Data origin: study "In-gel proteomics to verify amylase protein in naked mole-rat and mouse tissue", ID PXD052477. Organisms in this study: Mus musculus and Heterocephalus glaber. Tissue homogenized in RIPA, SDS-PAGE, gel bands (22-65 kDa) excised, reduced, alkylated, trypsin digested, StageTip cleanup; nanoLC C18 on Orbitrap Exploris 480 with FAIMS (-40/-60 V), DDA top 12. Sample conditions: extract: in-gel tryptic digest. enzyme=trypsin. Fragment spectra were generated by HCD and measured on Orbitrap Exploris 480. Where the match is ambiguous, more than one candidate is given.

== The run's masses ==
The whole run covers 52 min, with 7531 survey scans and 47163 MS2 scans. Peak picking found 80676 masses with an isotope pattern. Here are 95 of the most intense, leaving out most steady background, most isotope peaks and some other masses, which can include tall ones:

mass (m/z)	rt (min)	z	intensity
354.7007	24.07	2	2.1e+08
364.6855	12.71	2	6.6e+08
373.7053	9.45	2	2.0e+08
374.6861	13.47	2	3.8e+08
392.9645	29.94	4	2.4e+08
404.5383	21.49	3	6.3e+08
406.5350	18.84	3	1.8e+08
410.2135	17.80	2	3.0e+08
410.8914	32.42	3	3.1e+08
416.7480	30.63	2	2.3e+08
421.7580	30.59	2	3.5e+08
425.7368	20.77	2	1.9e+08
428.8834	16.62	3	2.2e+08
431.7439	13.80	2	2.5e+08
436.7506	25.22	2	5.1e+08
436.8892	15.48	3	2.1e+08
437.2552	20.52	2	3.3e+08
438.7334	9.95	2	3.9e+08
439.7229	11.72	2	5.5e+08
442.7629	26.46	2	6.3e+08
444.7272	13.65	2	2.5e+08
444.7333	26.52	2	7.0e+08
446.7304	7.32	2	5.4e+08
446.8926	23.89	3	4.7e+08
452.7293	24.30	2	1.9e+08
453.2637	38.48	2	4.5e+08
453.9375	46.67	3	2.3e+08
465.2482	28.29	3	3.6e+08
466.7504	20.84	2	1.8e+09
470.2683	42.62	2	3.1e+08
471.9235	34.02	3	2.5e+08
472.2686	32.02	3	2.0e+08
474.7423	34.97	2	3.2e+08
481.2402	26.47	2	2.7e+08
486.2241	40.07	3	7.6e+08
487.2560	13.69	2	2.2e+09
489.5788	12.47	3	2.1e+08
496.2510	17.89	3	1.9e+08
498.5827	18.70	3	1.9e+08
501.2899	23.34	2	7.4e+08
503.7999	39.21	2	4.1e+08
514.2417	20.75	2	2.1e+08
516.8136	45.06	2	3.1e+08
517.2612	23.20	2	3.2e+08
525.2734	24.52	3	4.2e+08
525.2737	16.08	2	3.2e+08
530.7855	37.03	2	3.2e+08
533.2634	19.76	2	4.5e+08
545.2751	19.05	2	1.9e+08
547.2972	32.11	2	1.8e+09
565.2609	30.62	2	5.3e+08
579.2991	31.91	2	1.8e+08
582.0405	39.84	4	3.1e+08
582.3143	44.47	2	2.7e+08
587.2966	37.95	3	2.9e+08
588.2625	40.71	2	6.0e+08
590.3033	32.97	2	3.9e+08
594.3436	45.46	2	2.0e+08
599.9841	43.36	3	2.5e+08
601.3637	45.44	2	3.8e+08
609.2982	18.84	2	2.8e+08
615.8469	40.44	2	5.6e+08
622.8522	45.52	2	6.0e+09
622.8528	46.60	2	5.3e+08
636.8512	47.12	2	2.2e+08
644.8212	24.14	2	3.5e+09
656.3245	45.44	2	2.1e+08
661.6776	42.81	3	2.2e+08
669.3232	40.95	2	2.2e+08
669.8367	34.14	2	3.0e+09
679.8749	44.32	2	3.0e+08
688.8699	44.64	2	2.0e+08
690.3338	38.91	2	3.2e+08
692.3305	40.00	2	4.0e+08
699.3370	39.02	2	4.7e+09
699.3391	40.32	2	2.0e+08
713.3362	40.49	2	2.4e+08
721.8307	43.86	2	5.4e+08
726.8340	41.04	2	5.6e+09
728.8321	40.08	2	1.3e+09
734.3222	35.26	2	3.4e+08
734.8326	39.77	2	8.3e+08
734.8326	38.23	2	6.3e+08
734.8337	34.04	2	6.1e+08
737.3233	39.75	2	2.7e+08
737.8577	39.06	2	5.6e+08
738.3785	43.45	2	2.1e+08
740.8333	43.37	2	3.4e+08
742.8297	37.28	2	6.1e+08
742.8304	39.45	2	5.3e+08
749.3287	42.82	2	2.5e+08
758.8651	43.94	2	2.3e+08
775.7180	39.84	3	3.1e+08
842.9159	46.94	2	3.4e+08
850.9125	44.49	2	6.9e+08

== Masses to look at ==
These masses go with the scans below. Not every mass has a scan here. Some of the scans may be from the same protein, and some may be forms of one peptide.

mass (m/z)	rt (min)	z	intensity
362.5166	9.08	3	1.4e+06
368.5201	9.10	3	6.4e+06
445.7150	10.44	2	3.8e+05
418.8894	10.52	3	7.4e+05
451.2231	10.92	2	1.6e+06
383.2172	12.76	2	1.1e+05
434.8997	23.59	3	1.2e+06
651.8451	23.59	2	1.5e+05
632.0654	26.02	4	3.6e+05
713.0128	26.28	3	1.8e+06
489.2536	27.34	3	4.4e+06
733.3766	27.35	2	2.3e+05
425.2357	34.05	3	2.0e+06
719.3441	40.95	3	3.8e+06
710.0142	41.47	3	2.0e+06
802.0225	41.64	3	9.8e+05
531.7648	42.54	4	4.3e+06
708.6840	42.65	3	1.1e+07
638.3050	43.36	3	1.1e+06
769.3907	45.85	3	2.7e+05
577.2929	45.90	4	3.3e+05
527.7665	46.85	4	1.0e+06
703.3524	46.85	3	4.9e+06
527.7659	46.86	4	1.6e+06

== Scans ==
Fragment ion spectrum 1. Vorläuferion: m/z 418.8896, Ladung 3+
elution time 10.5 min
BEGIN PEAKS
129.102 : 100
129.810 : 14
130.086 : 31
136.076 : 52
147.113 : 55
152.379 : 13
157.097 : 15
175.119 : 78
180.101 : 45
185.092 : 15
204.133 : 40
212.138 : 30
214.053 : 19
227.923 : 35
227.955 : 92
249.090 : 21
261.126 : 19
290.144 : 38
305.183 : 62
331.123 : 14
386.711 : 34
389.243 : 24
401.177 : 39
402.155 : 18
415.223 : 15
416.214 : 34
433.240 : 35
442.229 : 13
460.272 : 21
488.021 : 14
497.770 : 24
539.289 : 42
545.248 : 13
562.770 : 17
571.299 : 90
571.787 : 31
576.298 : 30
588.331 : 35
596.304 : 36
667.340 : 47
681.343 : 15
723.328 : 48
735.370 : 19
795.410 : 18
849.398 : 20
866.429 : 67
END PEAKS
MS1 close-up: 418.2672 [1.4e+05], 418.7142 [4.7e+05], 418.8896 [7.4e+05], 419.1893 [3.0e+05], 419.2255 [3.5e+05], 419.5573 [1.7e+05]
Matches: {"IM[Oxidation]KAQAYQTGK": 0.99}
Ions assigned: y(1)-H2O 129.102; y(1)-NH3 130.086; Y immonium 136.076; y(1) 147.113; y(2) 204.133; b(2) 261.126; y(5)-NH3++ 290.144; y(3) 305.183; y(4)-NH3 416.214; y(4) 433.240; y(9)++ 497.770; y(10)-NH3++ 562.770; y(5) 596.304; y(6) 667.340; y(8) 866.429

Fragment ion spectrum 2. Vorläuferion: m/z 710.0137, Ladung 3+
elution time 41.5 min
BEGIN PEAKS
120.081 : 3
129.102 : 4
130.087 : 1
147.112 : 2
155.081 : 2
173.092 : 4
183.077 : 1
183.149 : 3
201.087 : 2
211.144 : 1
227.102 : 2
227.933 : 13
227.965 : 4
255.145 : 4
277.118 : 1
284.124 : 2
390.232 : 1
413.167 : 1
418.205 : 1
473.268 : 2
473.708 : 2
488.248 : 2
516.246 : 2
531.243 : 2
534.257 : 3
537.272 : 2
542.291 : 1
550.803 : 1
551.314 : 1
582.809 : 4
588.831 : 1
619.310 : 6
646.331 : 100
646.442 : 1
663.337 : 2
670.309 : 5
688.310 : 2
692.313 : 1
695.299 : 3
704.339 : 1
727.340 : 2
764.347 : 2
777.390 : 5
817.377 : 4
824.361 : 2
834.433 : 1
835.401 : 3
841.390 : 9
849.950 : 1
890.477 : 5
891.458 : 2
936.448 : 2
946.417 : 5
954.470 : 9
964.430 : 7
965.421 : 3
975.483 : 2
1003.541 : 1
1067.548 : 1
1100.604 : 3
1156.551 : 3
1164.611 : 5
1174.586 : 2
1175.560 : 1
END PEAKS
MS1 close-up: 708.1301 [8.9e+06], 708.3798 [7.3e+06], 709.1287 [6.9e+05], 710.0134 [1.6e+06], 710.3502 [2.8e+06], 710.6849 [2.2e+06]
Matches: {"EATEKEFEPLLNW[Trp->Kynurenin]M[Oxidation]KDK": 0.90}
Ions assigned: F immonium 120.081; y(1)-H2O 129.102; y(1)-NH3 130.087; y(1) 147.112; a(2) 173.092; b(2)-H2O 183.077; b(2) 201.087; b(3)-H2O 284.124; y(3) 390.232; b(4)-H2O 413.167; internal LNW[Trp->Kynurenin] 418.205; b(8)-H2O++ 473.708; b(9)++ 531.243; internal EKEF 534.257; y(4) 537.272; y(9)++ 582.809; b(6)-H2O 670.309; b(6) 688.310; prec-NH3+++ 704.339; y(5) 727.340; y(6)-CH4SO 777.390; b(7)-H2O 817.377; y(6)-NH3 824.361; y(6) 841.390; y(7)-CH4SO 890.477; y(7)-H2O 936.448; b(8)-H2O 946.417; y(7) 954.470; b(8) 964.430; y(8) 1067.548; y(9)-CH4SO 1100.604; b(10)-H2O 1156.551; y(9) 1164.611

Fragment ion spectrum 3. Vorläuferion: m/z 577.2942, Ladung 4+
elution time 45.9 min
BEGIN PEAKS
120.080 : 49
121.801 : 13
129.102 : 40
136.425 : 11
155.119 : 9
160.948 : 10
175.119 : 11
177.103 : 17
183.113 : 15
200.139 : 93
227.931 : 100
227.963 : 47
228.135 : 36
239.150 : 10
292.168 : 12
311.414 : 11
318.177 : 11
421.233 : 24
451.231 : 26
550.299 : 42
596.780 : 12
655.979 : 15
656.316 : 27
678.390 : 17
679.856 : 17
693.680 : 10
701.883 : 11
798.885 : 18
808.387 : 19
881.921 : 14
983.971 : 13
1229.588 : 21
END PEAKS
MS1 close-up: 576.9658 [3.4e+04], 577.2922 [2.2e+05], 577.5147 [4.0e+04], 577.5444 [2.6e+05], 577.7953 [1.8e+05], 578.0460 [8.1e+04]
Matches: {"NIIGFFEQKDSADYKVFER": 0.90}
Ions assigned: F immonium 120.080; y(1) 175.119; a(2) 200.139; b(2) 228.135; internal YK 292.168; y(6)++ 421.233; y(3) 451.231; y(4) 550.299; y(16)+++ 655.979; y(16)+++ M+1 656.316; y(5) 678.390; y(17)+++ 693.680; y(13)-H2O++ 798.885; y(10) 1229.588

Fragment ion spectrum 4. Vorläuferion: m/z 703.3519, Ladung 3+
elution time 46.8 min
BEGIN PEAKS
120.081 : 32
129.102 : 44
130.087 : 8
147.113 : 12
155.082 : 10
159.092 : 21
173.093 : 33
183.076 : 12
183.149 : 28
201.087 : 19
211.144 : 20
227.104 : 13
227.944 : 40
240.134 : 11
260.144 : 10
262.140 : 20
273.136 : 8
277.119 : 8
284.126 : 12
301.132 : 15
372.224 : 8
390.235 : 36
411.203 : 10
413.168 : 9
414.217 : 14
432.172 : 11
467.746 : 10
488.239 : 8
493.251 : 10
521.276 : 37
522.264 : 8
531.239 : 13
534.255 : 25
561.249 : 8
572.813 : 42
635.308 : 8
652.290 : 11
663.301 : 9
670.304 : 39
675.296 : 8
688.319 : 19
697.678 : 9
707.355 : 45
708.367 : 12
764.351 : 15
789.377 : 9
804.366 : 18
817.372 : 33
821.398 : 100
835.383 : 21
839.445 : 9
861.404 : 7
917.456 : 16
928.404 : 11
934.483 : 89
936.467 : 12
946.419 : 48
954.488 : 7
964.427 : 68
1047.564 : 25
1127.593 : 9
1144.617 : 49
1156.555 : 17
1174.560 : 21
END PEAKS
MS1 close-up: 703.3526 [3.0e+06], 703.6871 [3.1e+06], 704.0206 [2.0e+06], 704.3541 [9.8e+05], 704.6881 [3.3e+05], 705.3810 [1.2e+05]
Relative to scan 2, the neutral mass is about 19.99 Da lighter. The peaks in common include that scan's b(2), b(6), b(8), b(9)++, y(1) and y(3). Shifted by that mass: that scan's y(5) to 707.355, y(6) to 821.398, y(7) to 934.483, y(8) to 1047.564, y(9) to 1144.617.
Matches: {"EATEKEFEPLLNWMKDK": 0.99}
Ions assigned: F immonium 120.081; y(1)-H2O 129.102; y(1)-NH3 130.087; y(1) 147.113; W immonium 159.092; a(2) 173.093; b(2)-H2O 183.076; internal PL-CO 183.149; b(2) 201.087; internal PL 211.144; internal EP 227.104; internal MK 260.144; y(2) 262.140; internal NW-CO 273.136; internal EF 277.119; b(3)-H2O 284.126; internal NW 301.132; y(3)-H2O 372.224; y(3) 390.235; y(6)++ 411.203; b(4)-H2O 413.168; internal LNW 414.217; internal NWM 432.172; y(7)++ 467.746; internal TEKE 488.239; y(4) 521.276; b(9)++ 531.239; internal EKEF 534.255; internal WMKD 561.249; y(9)++ 572.813; b(6)-H2O 670.304; b(6) 688.319; prec-NH3+++ 697.678; y(5) 707.355; y(6)-NH3 804.366; b(7)-H2O 817.372; y(6) 821.398; b(7) 835.383; y(13)++ 839.445; y(7)-NH3 917.456; y(7) 934.483; b(8)-H2O 946.419; y(15)++ 954.488; b(8) 964.427; y(8) 1047.564; y(9)-NH3 1127.593; y(9) 1144.617; b(10)-H2O 1156.555; b(10) 1174.560

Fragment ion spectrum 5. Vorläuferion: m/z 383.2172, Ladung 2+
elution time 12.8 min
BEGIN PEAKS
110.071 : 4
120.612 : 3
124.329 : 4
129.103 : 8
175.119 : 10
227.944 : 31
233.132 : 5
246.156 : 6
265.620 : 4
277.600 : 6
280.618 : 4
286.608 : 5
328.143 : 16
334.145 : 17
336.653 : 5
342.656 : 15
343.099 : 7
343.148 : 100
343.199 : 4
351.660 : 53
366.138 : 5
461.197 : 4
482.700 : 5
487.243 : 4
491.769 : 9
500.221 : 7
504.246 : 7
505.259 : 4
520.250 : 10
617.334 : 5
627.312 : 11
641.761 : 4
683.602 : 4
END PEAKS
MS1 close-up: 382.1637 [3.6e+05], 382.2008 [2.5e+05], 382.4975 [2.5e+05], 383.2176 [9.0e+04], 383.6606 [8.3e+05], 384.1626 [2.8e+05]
Matches: no peptide assigned

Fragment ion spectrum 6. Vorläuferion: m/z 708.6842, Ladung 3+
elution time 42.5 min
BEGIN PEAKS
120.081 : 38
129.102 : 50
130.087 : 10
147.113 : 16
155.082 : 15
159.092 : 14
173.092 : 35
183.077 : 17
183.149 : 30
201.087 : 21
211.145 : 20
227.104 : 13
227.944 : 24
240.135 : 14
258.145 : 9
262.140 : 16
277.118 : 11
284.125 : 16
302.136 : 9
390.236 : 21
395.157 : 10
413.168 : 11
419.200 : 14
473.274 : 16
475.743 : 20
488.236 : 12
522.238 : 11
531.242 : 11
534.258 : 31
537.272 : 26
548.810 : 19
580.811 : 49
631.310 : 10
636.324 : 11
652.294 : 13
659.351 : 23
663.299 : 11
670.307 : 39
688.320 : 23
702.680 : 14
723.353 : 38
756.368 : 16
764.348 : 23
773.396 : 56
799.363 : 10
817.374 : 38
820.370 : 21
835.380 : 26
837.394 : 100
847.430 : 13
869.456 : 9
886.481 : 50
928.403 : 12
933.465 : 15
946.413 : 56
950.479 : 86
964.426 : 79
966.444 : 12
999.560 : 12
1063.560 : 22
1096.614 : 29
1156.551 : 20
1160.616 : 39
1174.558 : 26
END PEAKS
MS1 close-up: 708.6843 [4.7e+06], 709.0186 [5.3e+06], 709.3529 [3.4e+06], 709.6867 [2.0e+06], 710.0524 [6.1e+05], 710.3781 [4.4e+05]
Against scan 2, the neutral mass is about 3.99 Da lighter. The peaks in common include that scan's b(2), b(6), b(8), b(9)++, y(1), y(3) and y(4). Shifted by that mass: that scan's y(5) to 723.353, y(6) to 837.394, y(7) to 950.479, y(8) to 1063.560, y(9) to 1160.616.
Matches: {"EATEKEFEPLLNWM[Oxidation]KDK": 0.99}
Ions assigned: F immonium 120.081; y(1)-H2O 129.102; y(1)-NH3 130.087; y(1) 147.113; W immonium 159.092; a(2) 173.092; b(2)-H2O 183.077; internal PL-CO 183.149; b(2) 201.087; internal PL 211.145; internal EP 227.104; internal EK-H2O 240.135; internal EK 258.145; y(2) 262.140; internal EF 277.118; b(3)-H2O 284.125; b(3) 302.136; y(3) 390.236; b(4)-H2O 413.168; y(6)++ 419.200; y(4)-CH4SO 473.274; y(7)++ 475.743; internal TEKE 488.236; b(9)-H2O++ 522.238; b(9)++ 531.242; internal EKEF 534.258; y(4) 537.272; y(9)-CH4SO++ 548.810; y(9)++ 580.811; y(10)-H2O++ 636.324; y(5)-CH4SO 659.351; b(6)-H2O 670.307; b(6) 688.320; prec-H2O+++ 702.680; y(5) 723.353; y(6)-CH4SO 773.396; b(7)-H2O 817.374; y(6)-NH3 820.370; b(7) 835.380; y(6) 837.394; y(13)++ 847.430; y(7)-CH4SO 886.481; b(8)-H2O 946.413; y(7) 950.479; b(8) 964.426; y(8)-CH4SO 999.560; y(8) 1063.560; y(9)-CH4SO 1096.614; b(10)-H2O 1156.551; y(9) 1160.616; b(10) 1174.558

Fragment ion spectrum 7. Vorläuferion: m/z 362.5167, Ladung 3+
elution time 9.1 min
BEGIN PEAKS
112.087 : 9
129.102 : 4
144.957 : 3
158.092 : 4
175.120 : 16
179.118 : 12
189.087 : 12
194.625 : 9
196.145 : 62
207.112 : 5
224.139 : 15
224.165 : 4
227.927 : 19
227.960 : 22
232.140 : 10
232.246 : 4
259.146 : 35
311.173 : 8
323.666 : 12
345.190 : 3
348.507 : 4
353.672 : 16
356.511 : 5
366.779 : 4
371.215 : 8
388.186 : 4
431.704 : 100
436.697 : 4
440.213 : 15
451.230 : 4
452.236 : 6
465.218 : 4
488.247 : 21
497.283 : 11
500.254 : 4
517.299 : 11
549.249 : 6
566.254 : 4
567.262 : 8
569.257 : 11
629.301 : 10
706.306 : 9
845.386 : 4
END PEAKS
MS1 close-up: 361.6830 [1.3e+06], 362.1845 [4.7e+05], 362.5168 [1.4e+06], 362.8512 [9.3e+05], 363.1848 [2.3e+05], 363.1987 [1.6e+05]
Matches: unassigned

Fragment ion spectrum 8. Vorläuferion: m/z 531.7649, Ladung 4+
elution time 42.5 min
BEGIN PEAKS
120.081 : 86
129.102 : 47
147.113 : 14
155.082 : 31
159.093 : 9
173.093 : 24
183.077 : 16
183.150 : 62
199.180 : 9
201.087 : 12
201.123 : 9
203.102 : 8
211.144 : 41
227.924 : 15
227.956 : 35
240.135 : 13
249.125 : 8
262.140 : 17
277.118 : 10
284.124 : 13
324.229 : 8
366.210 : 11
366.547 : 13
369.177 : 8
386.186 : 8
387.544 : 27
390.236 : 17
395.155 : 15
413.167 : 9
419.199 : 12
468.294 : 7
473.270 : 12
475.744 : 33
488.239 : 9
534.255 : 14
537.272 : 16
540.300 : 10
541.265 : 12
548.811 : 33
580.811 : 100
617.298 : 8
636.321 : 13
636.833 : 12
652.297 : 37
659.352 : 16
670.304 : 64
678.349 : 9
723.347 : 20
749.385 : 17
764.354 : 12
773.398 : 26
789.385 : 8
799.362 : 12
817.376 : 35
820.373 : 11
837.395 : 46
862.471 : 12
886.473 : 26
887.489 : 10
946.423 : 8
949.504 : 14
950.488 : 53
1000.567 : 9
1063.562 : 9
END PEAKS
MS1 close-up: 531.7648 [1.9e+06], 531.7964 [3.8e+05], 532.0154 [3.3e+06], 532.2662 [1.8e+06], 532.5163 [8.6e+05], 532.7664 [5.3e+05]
The same neutral mass as scan 6, in a different charge state and at about the same time. Shared peaks include that scan's y(4), y(5), y(6), y(6)++, y(7), y(7)++, y(8) and y(9)++.
Matches: {"EATEKEFEPLLNWM[Oxidation]KDK": 0.99}
Ions assigned: F immonium 120.081; y(1)-H2O 129.102; y(1) 147.113; W immonium 159.093; a(2) 173.093; b(2)-H2O 183.077; internal PL-CO 183.150; b(2) 201.087; internal PL 211.144; internal EF-CO 249.125; y(2) 262.140; internal EF 277.118; b(3)-H2O 284.124; internal PLL 324.229; y(9)+++ 387.544; y(3) 390.236; b(4)-H2O 413.167; y(6)++ 419.199; y(4)-CH4SO 473.270; y(7)++ 475.744; internal TEKE 488.239; internal EKEF 534.255; y(4) 537.272; b(5)-H2O 541.265; y(9)-CH4SO++ 548.811; y(9)++ 580.811; y(5)-CH4SO 659.352; b(6)-H2O 670.304; y(5) 723.347; y(6)-CH4SO 773.398; b(7)-H2O 817.376; y(6)-NH3 820.373; y(6) 837.395; b(8)-H2O 946.423; y(7) 950.488; y(8) 1063.562

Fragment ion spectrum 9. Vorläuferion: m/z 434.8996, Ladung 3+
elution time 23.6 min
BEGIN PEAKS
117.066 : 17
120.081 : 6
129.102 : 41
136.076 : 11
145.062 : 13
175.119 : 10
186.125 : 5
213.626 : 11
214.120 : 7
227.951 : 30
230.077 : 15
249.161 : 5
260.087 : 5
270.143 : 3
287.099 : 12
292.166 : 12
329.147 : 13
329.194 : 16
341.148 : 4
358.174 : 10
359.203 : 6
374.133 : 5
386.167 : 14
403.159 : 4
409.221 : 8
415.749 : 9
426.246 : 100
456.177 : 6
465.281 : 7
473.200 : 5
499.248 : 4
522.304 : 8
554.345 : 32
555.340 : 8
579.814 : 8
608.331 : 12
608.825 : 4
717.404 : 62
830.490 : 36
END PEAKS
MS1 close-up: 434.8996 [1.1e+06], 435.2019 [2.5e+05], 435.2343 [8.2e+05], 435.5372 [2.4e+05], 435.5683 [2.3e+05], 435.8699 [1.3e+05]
Matches: {"SGDNVIYKPPGR": 0.99}
Ions assigned: a(2) 117.066; Y immonium 136.076; b(2) 145.062; y(1) 175.119; internal NV-CO 186.125; y(4)++ 213.626; internal NV 214.120; internal DN 230.077; b(3) 260.087; internal GDN 287.099; internal YK 292.166; internal DNV 329.147; y(3) 329.194; y(6)++ 359.203; b(4) 374.133; internal GDNV 386.167; y(4)-NH3 409.221; y(7)++ 415.749; y(4) 426.246; b(5)-NH3 456.177; y(8)++ 465.281; b(5) 473.200; y(9)++ 522.304; y(5) 554.345; y(10)++ 579.814; y(11)++ 608.331; y(6) 717.404; y(7) 830.490

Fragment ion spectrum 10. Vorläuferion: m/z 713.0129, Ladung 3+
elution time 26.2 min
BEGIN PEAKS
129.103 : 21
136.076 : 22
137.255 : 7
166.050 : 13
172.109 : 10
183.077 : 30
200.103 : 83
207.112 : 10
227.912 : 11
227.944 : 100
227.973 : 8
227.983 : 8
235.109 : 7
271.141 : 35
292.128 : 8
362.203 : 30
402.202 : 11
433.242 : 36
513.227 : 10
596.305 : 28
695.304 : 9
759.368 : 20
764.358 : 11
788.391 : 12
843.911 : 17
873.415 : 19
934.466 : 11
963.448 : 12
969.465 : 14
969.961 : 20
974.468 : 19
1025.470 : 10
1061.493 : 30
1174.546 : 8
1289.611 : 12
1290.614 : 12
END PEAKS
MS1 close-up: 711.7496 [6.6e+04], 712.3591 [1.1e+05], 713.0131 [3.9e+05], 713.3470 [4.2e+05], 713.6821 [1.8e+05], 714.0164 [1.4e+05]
Matches: {"AQAYQTGKDISTNYYASQK": 0.99}
Ions assigned: y(1)-H2O 129.103; Y immonium 136.076; a(2) 172.109; b(2)-NH3 183.077; b(2) 200.103; internal AY-CO 207.112; internal AY 235.109; b(3) 271.141; internal YQ 292.128; y(3) 362.203; internal TGKD 402.202; y(4) 433.242; y(5) 596.305; y(6) 759.368; y(14)++ 788.391; y(15)-NH3++ 843.911; y(7) 873.415; b(9) 963.448; y(17)++ 969.465; y(17)++ M+1 969.961; y(8) 974.468; y(9) 1061.493; y(11) 1289.611; y(11) M+1 1290.614

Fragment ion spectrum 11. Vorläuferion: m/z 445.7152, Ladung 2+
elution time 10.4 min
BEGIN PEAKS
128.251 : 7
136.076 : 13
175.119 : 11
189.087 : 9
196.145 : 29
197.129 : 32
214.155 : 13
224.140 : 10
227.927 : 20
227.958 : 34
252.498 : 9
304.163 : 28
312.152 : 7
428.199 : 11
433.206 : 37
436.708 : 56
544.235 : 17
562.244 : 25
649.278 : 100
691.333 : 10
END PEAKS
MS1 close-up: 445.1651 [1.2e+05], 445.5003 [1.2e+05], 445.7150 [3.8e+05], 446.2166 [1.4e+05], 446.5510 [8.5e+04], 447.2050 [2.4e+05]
Matches: {"QLSEEER": 0.98}
Ions assigned: y(1) 175.119; a(2) 214.155; b(2)-H2O 224.140; y(2) 304.163; b(3)-NH3 312.152; y(3) 433.206; prec-H2O++ 436.708; y(4)-H2O 544.235; y(4) 562.244; y(5) 649.278

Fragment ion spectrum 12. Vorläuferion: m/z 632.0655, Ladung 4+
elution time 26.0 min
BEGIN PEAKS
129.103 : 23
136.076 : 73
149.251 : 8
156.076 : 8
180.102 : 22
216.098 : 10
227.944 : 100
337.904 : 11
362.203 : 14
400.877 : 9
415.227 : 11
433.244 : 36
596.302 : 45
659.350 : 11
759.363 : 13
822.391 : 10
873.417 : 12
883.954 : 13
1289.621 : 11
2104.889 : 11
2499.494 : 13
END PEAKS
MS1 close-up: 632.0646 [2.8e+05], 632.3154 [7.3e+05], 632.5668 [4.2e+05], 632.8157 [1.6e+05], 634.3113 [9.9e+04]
Relative to scan 10, the neutral mass is about 388.22 Da heavier. Shared peaks include that scan's y(3), y(4), y(5), y(6), y(7) and y(11). Shifted by that mass: scan 10's b(3) to 659.350 (b(6) here).
Matches: {"IM[Oxidation]KAQAYQTGKDISTNYYASQK": 0.90}
Ions assigned: y(1)-H2O 129.103; Y immonium 136.076; internal TN 216.098; y(3) 362.203; y(4)-H2O 415.227; y(4) 433.244; y(5) 596.302; b(6) 659.350; y(6) 759.363; y(7) 873.417; b(16)++ 883.954; y(11) 1289.621

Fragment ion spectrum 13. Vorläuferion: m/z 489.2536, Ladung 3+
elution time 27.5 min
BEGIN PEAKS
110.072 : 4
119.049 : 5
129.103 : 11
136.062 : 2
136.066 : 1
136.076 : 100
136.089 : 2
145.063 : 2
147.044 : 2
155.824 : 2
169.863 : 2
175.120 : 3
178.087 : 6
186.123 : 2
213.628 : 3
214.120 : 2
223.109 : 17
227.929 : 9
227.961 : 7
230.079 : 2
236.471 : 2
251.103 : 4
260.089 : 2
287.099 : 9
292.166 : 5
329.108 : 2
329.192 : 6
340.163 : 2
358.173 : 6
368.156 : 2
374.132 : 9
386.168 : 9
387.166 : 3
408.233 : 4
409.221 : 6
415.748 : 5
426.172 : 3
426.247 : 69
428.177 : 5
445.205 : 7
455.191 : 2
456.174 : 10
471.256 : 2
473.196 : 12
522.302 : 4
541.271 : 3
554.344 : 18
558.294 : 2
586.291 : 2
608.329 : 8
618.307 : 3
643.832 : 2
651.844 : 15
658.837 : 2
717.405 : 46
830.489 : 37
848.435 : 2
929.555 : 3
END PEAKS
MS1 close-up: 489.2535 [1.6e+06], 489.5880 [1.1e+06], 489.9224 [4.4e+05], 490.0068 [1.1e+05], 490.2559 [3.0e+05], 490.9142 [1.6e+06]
Compared with scan 9, this peptide measures about 163.06 Da heavier. The peaks in common include that scan's y(4), y(4)++, y(5), y(6), y(7), y(7)++, y(9)++ and y(11)++.
Matches: {"YSGDNVIYKPPGR": 0.99}
Ions assigned: Y immonium 136.076; internal SG 145.063; y(1) 175.120; internal NV-CO 186.123; y(4)++ 213.628; internal NV 214.120; a(2) 223.109; internal DN 230.079; b(2) 251.103; internal SGD 260.089; internal GDN 287.099; internal YK 292.166; y(3) 329.192; internal SGDN 374.132; internal GDNV 386.168; y(4)-H2O 408.233; y(4)-NH3 409.221; y(7)++ 415.748; y(4) 426.247; y(9)++ 522.302; y(5) 554.344; y(11)++ 608.329; y(12)++ 651.844; y(6) 717.405; y(7) 830.489; y(8) 929.555

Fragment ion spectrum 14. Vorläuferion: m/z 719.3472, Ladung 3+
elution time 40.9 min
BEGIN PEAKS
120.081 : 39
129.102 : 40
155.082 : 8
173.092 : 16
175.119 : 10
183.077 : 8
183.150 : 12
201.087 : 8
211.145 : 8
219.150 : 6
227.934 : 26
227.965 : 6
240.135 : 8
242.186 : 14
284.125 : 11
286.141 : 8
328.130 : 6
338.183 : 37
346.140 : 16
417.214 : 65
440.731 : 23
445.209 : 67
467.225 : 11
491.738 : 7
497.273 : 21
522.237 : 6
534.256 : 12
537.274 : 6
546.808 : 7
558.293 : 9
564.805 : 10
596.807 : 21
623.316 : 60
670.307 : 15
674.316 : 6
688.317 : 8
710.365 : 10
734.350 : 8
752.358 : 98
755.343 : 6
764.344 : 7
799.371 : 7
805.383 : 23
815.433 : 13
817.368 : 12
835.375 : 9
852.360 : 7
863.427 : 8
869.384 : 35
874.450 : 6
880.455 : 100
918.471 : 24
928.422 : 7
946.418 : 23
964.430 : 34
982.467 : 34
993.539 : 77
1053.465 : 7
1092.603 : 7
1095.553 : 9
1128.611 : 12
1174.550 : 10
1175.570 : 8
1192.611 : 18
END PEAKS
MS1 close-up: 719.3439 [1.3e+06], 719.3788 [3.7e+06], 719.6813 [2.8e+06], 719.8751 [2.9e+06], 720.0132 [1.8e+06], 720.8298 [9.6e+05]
Relative to scan 6, this peptide measures about 31.99 Da heavier. The peaks in common include scan 6's b(2), b(6), b(7), b(8), b(10) and y(4). Moved by the same mass, divided by the ion's charge: that scan's y(5) to 755.343, y(6) to 869.384, y(7) to 982.467, y(7)++ to 491.738, y(8) to 1095.553.
Matches: {"EATEKEFEPLLNW[Dioxidation]M[Oxidation]KDK": 0.90}
Ions assigned: F immonium 120.081; y(1)-H2O 129.102; a(2) 173.092; b(2)-H2O 183.077; b(2) 201.087; b(3)-H2O 284.125; y(7)++ 491.738; b(9)-H2O++ 522.237; internal EKEF 534.256; y(4) 537.274; y(9)-CH4SO++ 564.805; y(9)++ 596.807; b(6)-H2O 670.307; b(6) 688.317; y(5) 755.343; y(12)++ 799.371; y(6)-CH4SO 805.383; b(7)-H2O 817.368; b(7) 835.375; y(6)-NH3 852.360; y(13)++ 863.427; y(6) 869.384; y(7)-CH4SO 918.471; b(8)-H2O 946.418; b(8) 964.430; y(7) 982.467; y(8) 1095.553; y(9)-CH4SO 1128.611; b(10) 1174.550; y(9)-NH3 1175.570; y(9) 1192.611

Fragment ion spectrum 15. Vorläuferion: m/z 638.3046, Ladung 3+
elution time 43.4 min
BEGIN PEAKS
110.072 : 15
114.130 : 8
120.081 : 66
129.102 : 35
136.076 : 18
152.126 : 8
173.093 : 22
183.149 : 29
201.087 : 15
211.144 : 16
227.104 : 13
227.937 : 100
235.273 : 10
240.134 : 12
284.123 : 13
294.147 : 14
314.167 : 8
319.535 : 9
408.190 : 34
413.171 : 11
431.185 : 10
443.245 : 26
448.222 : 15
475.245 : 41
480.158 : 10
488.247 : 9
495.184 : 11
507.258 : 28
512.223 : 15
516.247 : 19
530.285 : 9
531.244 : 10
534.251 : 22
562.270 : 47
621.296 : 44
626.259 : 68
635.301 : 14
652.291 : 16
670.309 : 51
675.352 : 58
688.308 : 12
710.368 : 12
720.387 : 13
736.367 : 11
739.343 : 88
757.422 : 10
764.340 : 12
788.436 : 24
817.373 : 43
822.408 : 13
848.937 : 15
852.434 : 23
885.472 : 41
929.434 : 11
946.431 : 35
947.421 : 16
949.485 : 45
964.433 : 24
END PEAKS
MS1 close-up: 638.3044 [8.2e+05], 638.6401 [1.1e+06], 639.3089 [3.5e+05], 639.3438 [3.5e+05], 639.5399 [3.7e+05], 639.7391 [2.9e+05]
Against scan 14, the neutral mass is about 243.13 Da lighter. Shared peaks include scan 14's b(2), b(6) and b(8). Shifted by that mass: that scan's y(4) to 294.147 (y(2) here), y(5) to 512.223 (y(3) here), y(6) to 626.259 (y(4) here), y(7) to 739.343 (y(5) here), y(8) to 852.434 (y(6) here).
Matches: {"EATEKEFEPLLNW[Dioxidation]M[Oxidation]K": 0.90}
Ions assigned: F immonium 120.081; y(1)-H2O 129.102; a(2) 173.093; internal PL-CO 183.149; b(2) 201.087; internal PL 211.144; internal EP 227.104; b(3)-H2O 284.123; y(2) 294.147; b(4)-H2O 413.171; b(4) 431.185; y(7)-CH4SO++ 443.245; y(3)-CH4SO 448.222; y(7)++ 475.245; internal NW[Dioxidation]M[Oxidation] 480.158; y(3)-NH3 495.184; y(3) 512.223; b(9)++ 531.244; y(4) 626.259; b(6)-H2O 670.309; y(5)-CH4SO 675.352; b(6) 688.308; y(5) 739.343; y(6)-CH4SO 788.436; b(7)-H2O 817.373; y(6) 852.434; b(8)-H2O 946.431; y(7) 949.485; b(8) 964.433

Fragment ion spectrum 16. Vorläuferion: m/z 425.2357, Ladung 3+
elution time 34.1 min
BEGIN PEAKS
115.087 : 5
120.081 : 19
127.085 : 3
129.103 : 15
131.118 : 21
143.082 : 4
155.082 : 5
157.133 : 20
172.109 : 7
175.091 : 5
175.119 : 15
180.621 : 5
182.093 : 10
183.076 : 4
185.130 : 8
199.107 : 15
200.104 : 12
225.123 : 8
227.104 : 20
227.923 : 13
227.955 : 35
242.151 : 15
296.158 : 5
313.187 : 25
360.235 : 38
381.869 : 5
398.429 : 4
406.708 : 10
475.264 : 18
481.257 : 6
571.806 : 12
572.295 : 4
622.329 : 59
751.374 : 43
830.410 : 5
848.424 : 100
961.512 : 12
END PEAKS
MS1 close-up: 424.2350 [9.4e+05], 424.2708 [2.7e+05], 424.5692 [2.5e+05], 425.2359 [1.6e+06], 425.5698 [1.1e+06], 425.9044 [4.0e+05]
Matches: {"IQALPEFDGKR": 0.99}
Ions assigned: F immonium 120.081; internal AL-CO 157.133; y(3)-NH3++ 172.109; y(1) 175.119; y(3)++ 180.621; internal AL 185.130; internal PE-CO 199.107; internal QA 200.104; b(2)-NH3 225.123; internal PE 227.104; b(2) 242.151; b(3)-NH3 296.158; b(3) 313.187; y(3) 360.235; y(4) 475.264; y(8)++ 481.257; y(10)-H2O++ 571.806; y(10)-NH3++ 572.295; y(5) 622.329; y(6) 751.374; y(7)-H2O 830.410; y(7) 848.424; y(8) 961.512

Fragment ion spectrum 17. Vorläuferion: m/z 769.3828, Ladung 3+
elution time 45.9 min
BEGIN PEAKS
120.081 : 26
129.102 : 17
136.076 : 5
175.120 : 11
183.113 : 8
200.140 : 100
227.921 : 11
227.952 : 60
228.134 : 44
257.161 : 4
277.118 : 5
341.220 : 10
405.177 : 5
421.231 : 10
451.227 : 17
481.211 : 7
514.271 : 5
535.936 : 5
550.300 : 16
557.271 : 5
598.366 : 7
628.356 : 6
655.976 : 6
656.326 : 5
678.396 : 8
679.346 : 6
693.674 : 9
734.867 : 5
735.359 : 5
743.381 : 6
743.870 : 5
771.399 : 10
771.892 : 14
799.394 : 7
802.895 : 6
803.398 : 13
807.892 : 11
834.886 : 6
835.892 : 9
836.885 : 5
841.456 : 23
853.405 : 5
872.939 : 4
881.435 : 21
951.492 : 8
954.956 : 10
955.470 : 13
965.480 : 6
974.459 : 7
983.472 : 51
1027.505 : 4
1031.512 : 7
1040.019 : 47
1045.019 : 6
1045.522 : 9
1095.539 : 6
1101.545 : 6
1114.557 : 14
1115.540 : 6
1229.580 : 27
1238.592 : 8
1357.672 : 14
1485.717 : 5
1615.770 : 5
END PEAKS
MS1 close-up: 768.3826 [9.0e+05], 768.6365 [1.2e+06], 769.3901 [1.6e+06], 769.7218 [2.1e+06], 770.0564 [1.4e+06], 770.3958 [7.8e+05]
The same neutral mass as scan 3, in a different charge state and at about the same time. Recurring here: that scan's b(2), y(1), y(3), y(4), y(5), y(6)++, y(10) and y(17)+++.
Matches: {"NIIGFFEQKDSADYKVFER": 0.90}
Ions assigned: F immonium 120.081; Y immonium 136.076; y(1) 175.120; a(2) 200.140; b(2) 228.134; internal QK 257.161; internal FE 277.118; b(3) 341.220; internal FEQ 405.177; y(6)++ 421.231; y(3) 451.227; internal GFFE 481.211; y(8)++ 514.271; y(4) 550.300; y(5) 678.396; y(11)++ 679.346; y(17)+++ 693.674; y(12)-NH3++ 734.867; y(12)++ 743.381; y(13)-NH3++ 799.394; b(7)-H2O 803.398; y(13)++ 807.892; y(6) 841.456; y(14)++ 881.435; y(15)++ 954.956; y(16)-H2O++ 974.459; y(16)++ 983.472; y(8) 1027.505; y(17)-NH3++ 1031.512; y(17)++ 1040.019; y(9) 1114.557; y(10) 1229.580; y(11) 1357.672; y(12) 1485.717

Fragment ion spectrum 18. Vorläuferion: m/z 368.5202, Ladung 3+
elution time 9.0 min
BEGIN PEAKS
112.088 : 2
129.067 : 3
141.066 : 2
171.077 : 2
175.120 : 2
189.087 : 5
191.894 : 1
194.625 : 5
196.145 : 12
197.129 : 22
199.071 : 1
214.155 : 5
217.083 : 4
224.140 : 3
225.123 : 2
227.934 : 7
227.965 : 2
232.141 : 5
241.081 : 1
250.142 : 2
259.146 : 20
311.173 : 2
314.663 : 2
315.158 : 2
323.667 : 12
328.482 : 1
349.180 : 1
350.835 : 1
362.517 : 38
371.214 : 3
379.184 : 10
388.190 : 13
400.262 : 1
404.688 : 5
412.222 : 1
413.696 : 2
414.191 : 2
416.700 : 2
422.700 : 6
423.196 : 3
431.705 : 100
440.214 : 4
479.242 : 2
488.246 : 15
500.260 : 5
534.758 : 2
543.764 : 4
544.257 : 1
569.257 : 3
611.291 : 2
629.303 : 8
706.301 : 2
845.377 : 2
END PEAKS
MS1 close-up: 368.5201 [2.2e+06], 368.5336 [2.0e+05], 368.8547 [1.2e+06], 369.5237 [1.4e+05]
Matches: {"QLSEEERGR": 0.99}
Ions assigned: R-NH3 immonium 112.088; y(1) 175.120; internal SE-CO 189.087; y(3)++ 194.625; internal SE-H2O 199.071; a(2) 214.155; internal SE 217.083; b(2)-H2O 224.140; b(2)-NH3 225.123; y(2) 232.141; y(4)-H2O++ 250.142; y(4)++ 259.146; b(3)-H2O 311.173; y(5)-H2O++ 314.663; y(5)-NH3++ 315.158; y(5)++ 323.667; prec-H2O+++ 362.517; y(3)-NH3 371.214; y(6)-H2O++ 379.184; y(6)++ 388.190; y(7)-H2O++ 422.700; y(7)-NH3++ 423.196; y(7)++ 431.705; b(4)-H2O 440.214; y(8)-H2O++ 479.242; y(8)++ 488.246; y(4)-NH3 500.260; b(5)-H2O 569.257; y(5)-NH3 629.303; y(7)-NH3 845.377

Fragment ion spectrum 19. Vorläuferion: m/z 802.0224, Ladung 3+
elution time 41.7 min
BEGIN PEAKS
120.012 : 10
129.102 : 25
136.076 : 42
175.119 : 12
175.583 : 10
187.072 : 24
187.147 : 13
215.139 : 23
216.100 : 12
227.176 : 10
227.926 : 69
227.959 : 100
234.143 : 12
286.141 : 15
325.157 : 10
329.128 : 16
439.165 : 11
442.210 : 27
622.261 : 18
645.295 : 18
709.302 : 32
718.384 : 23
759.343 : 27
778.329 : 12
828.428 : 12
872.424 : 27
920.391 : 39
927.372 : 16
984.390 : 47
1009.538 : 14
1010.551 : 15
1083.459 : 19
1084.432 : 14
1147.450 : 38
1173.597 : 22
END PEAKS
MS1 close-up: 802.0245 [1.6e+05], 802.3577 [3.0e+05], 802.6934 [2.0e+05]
Matches: {"LTESPC[Carbamidomethyl]ALVASQYGW[Dioxidation]SGNM[Oxidation]ER": 0.40}
Ions assigned: Y immonium 136.076; y(1) 175.119; a(2) 187.147; b(2) 215.139; internal PC[Carbamidomethyl]A 329.128; internal YGW[Dioxidation] 439.165; y(5) 622.261; y(6)-CH4SO 645.295; y(6) 709.302; b(7) 759.343; b(8) 872.424; y(8)-CH4SO 920.391; y(7) 927.372; y(8) 984.390; y(9)-CH4SO 1083.459; y(9) 1147.450

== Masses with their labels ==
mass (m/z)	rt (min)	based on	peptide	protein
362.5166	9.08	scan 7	no label	-
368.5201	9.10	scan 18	QLSEEERGR	Emc10
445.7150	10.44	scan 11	QLSEEER	Emc10 (or a close relative)
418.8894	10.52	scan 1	IM[Oxidation]KAQAYQTGK	Hsp90b1
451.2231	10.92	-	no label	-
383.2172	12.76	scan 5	no label	-
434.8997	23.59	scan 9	SGDNVIYKPPGR	Erp44
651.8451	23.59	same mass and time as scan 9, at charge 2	SGDNVIYKPPGR	Erp44
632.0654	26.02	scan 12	IM[Oxidation]KAQAYQTGKDISTNYYASQK	Hsp90b1
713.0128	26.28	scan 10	AQAYQTGKDISTNYYASQK	Hsp90b1
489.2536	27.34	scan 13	YSGDNVIYKPPGR	Erp44
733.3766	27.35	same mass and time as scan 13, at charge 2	YSGDNVIYKPPGR	Erp44
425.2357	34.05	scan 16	IQALPEFDGKR	Hsp90b1
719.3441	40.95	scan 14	EATEKEFEPLLNW[Dioxidation]M[Oxidation]KDK	Hsp90b1
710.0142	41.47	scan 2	EATEKEFEPLLNW[Trp->Kynurenin]M[Oxidation]KDK	Hsp90b1
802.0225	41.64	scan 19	LTESPC[Carbamidomethyl]ALVASQYGW[Dioxidation]SGNM[Oxidation]ER (only a guess)	Hsp90b1, if the peptide is right
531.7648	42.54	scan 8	EATEKEFEPLLNWM[Oxidation]KDK	Hsp90b1
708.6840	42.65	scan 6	EATEKEFEPLLNWM[Oxidation]KDK	Hsp90b1
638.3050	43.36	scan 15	EATEKEFEPLLNW[Dioxidation]M[Oxidation]K	Hsp90b1
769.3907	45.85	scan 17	NIIGFFEQKDSADYKVFER	Erp44
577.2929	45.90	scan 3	NIIGFFEQKDSADYKVFER	Erp44
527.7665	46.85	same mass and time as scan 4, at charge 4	EATEKEFEPLLNWMKDK	Hsp90b1
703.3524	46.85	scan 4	EATEKEFEPLLNWMKDK	Hsp90b1
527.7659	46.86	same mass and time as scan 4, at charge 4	EATEKEFEPLLNWMKDK	Hsp90b1

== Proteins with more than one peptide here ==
- Scans 1, 2, 4, 6, 8, 10, 12, 14, 15 and 16: 6 peptides of Endoplasmin (Hsp90b1, P08113, Mus musculus). These scans cover residues 577-587, 609-625 and 661-682 of its 802 residues. Scan 19 may belong here too.
- Scans 3, 9, 13 and 17: 3 peptides of Endoplasmic reticulum resident protein 44 (Erp44, G5AZ30, Heterocephalus glaber). These scans cover residues 162-180 and 204-216 of its 406 residues.
- Scans 11 and 18: 2 peptides of ER membrane protein complex subunit 10 (Emc10, G5B8S8, Heterocephalus glaber). These scans cover residues 91-99 of its 258 residues. 1 of the peptides could also come from a close relative.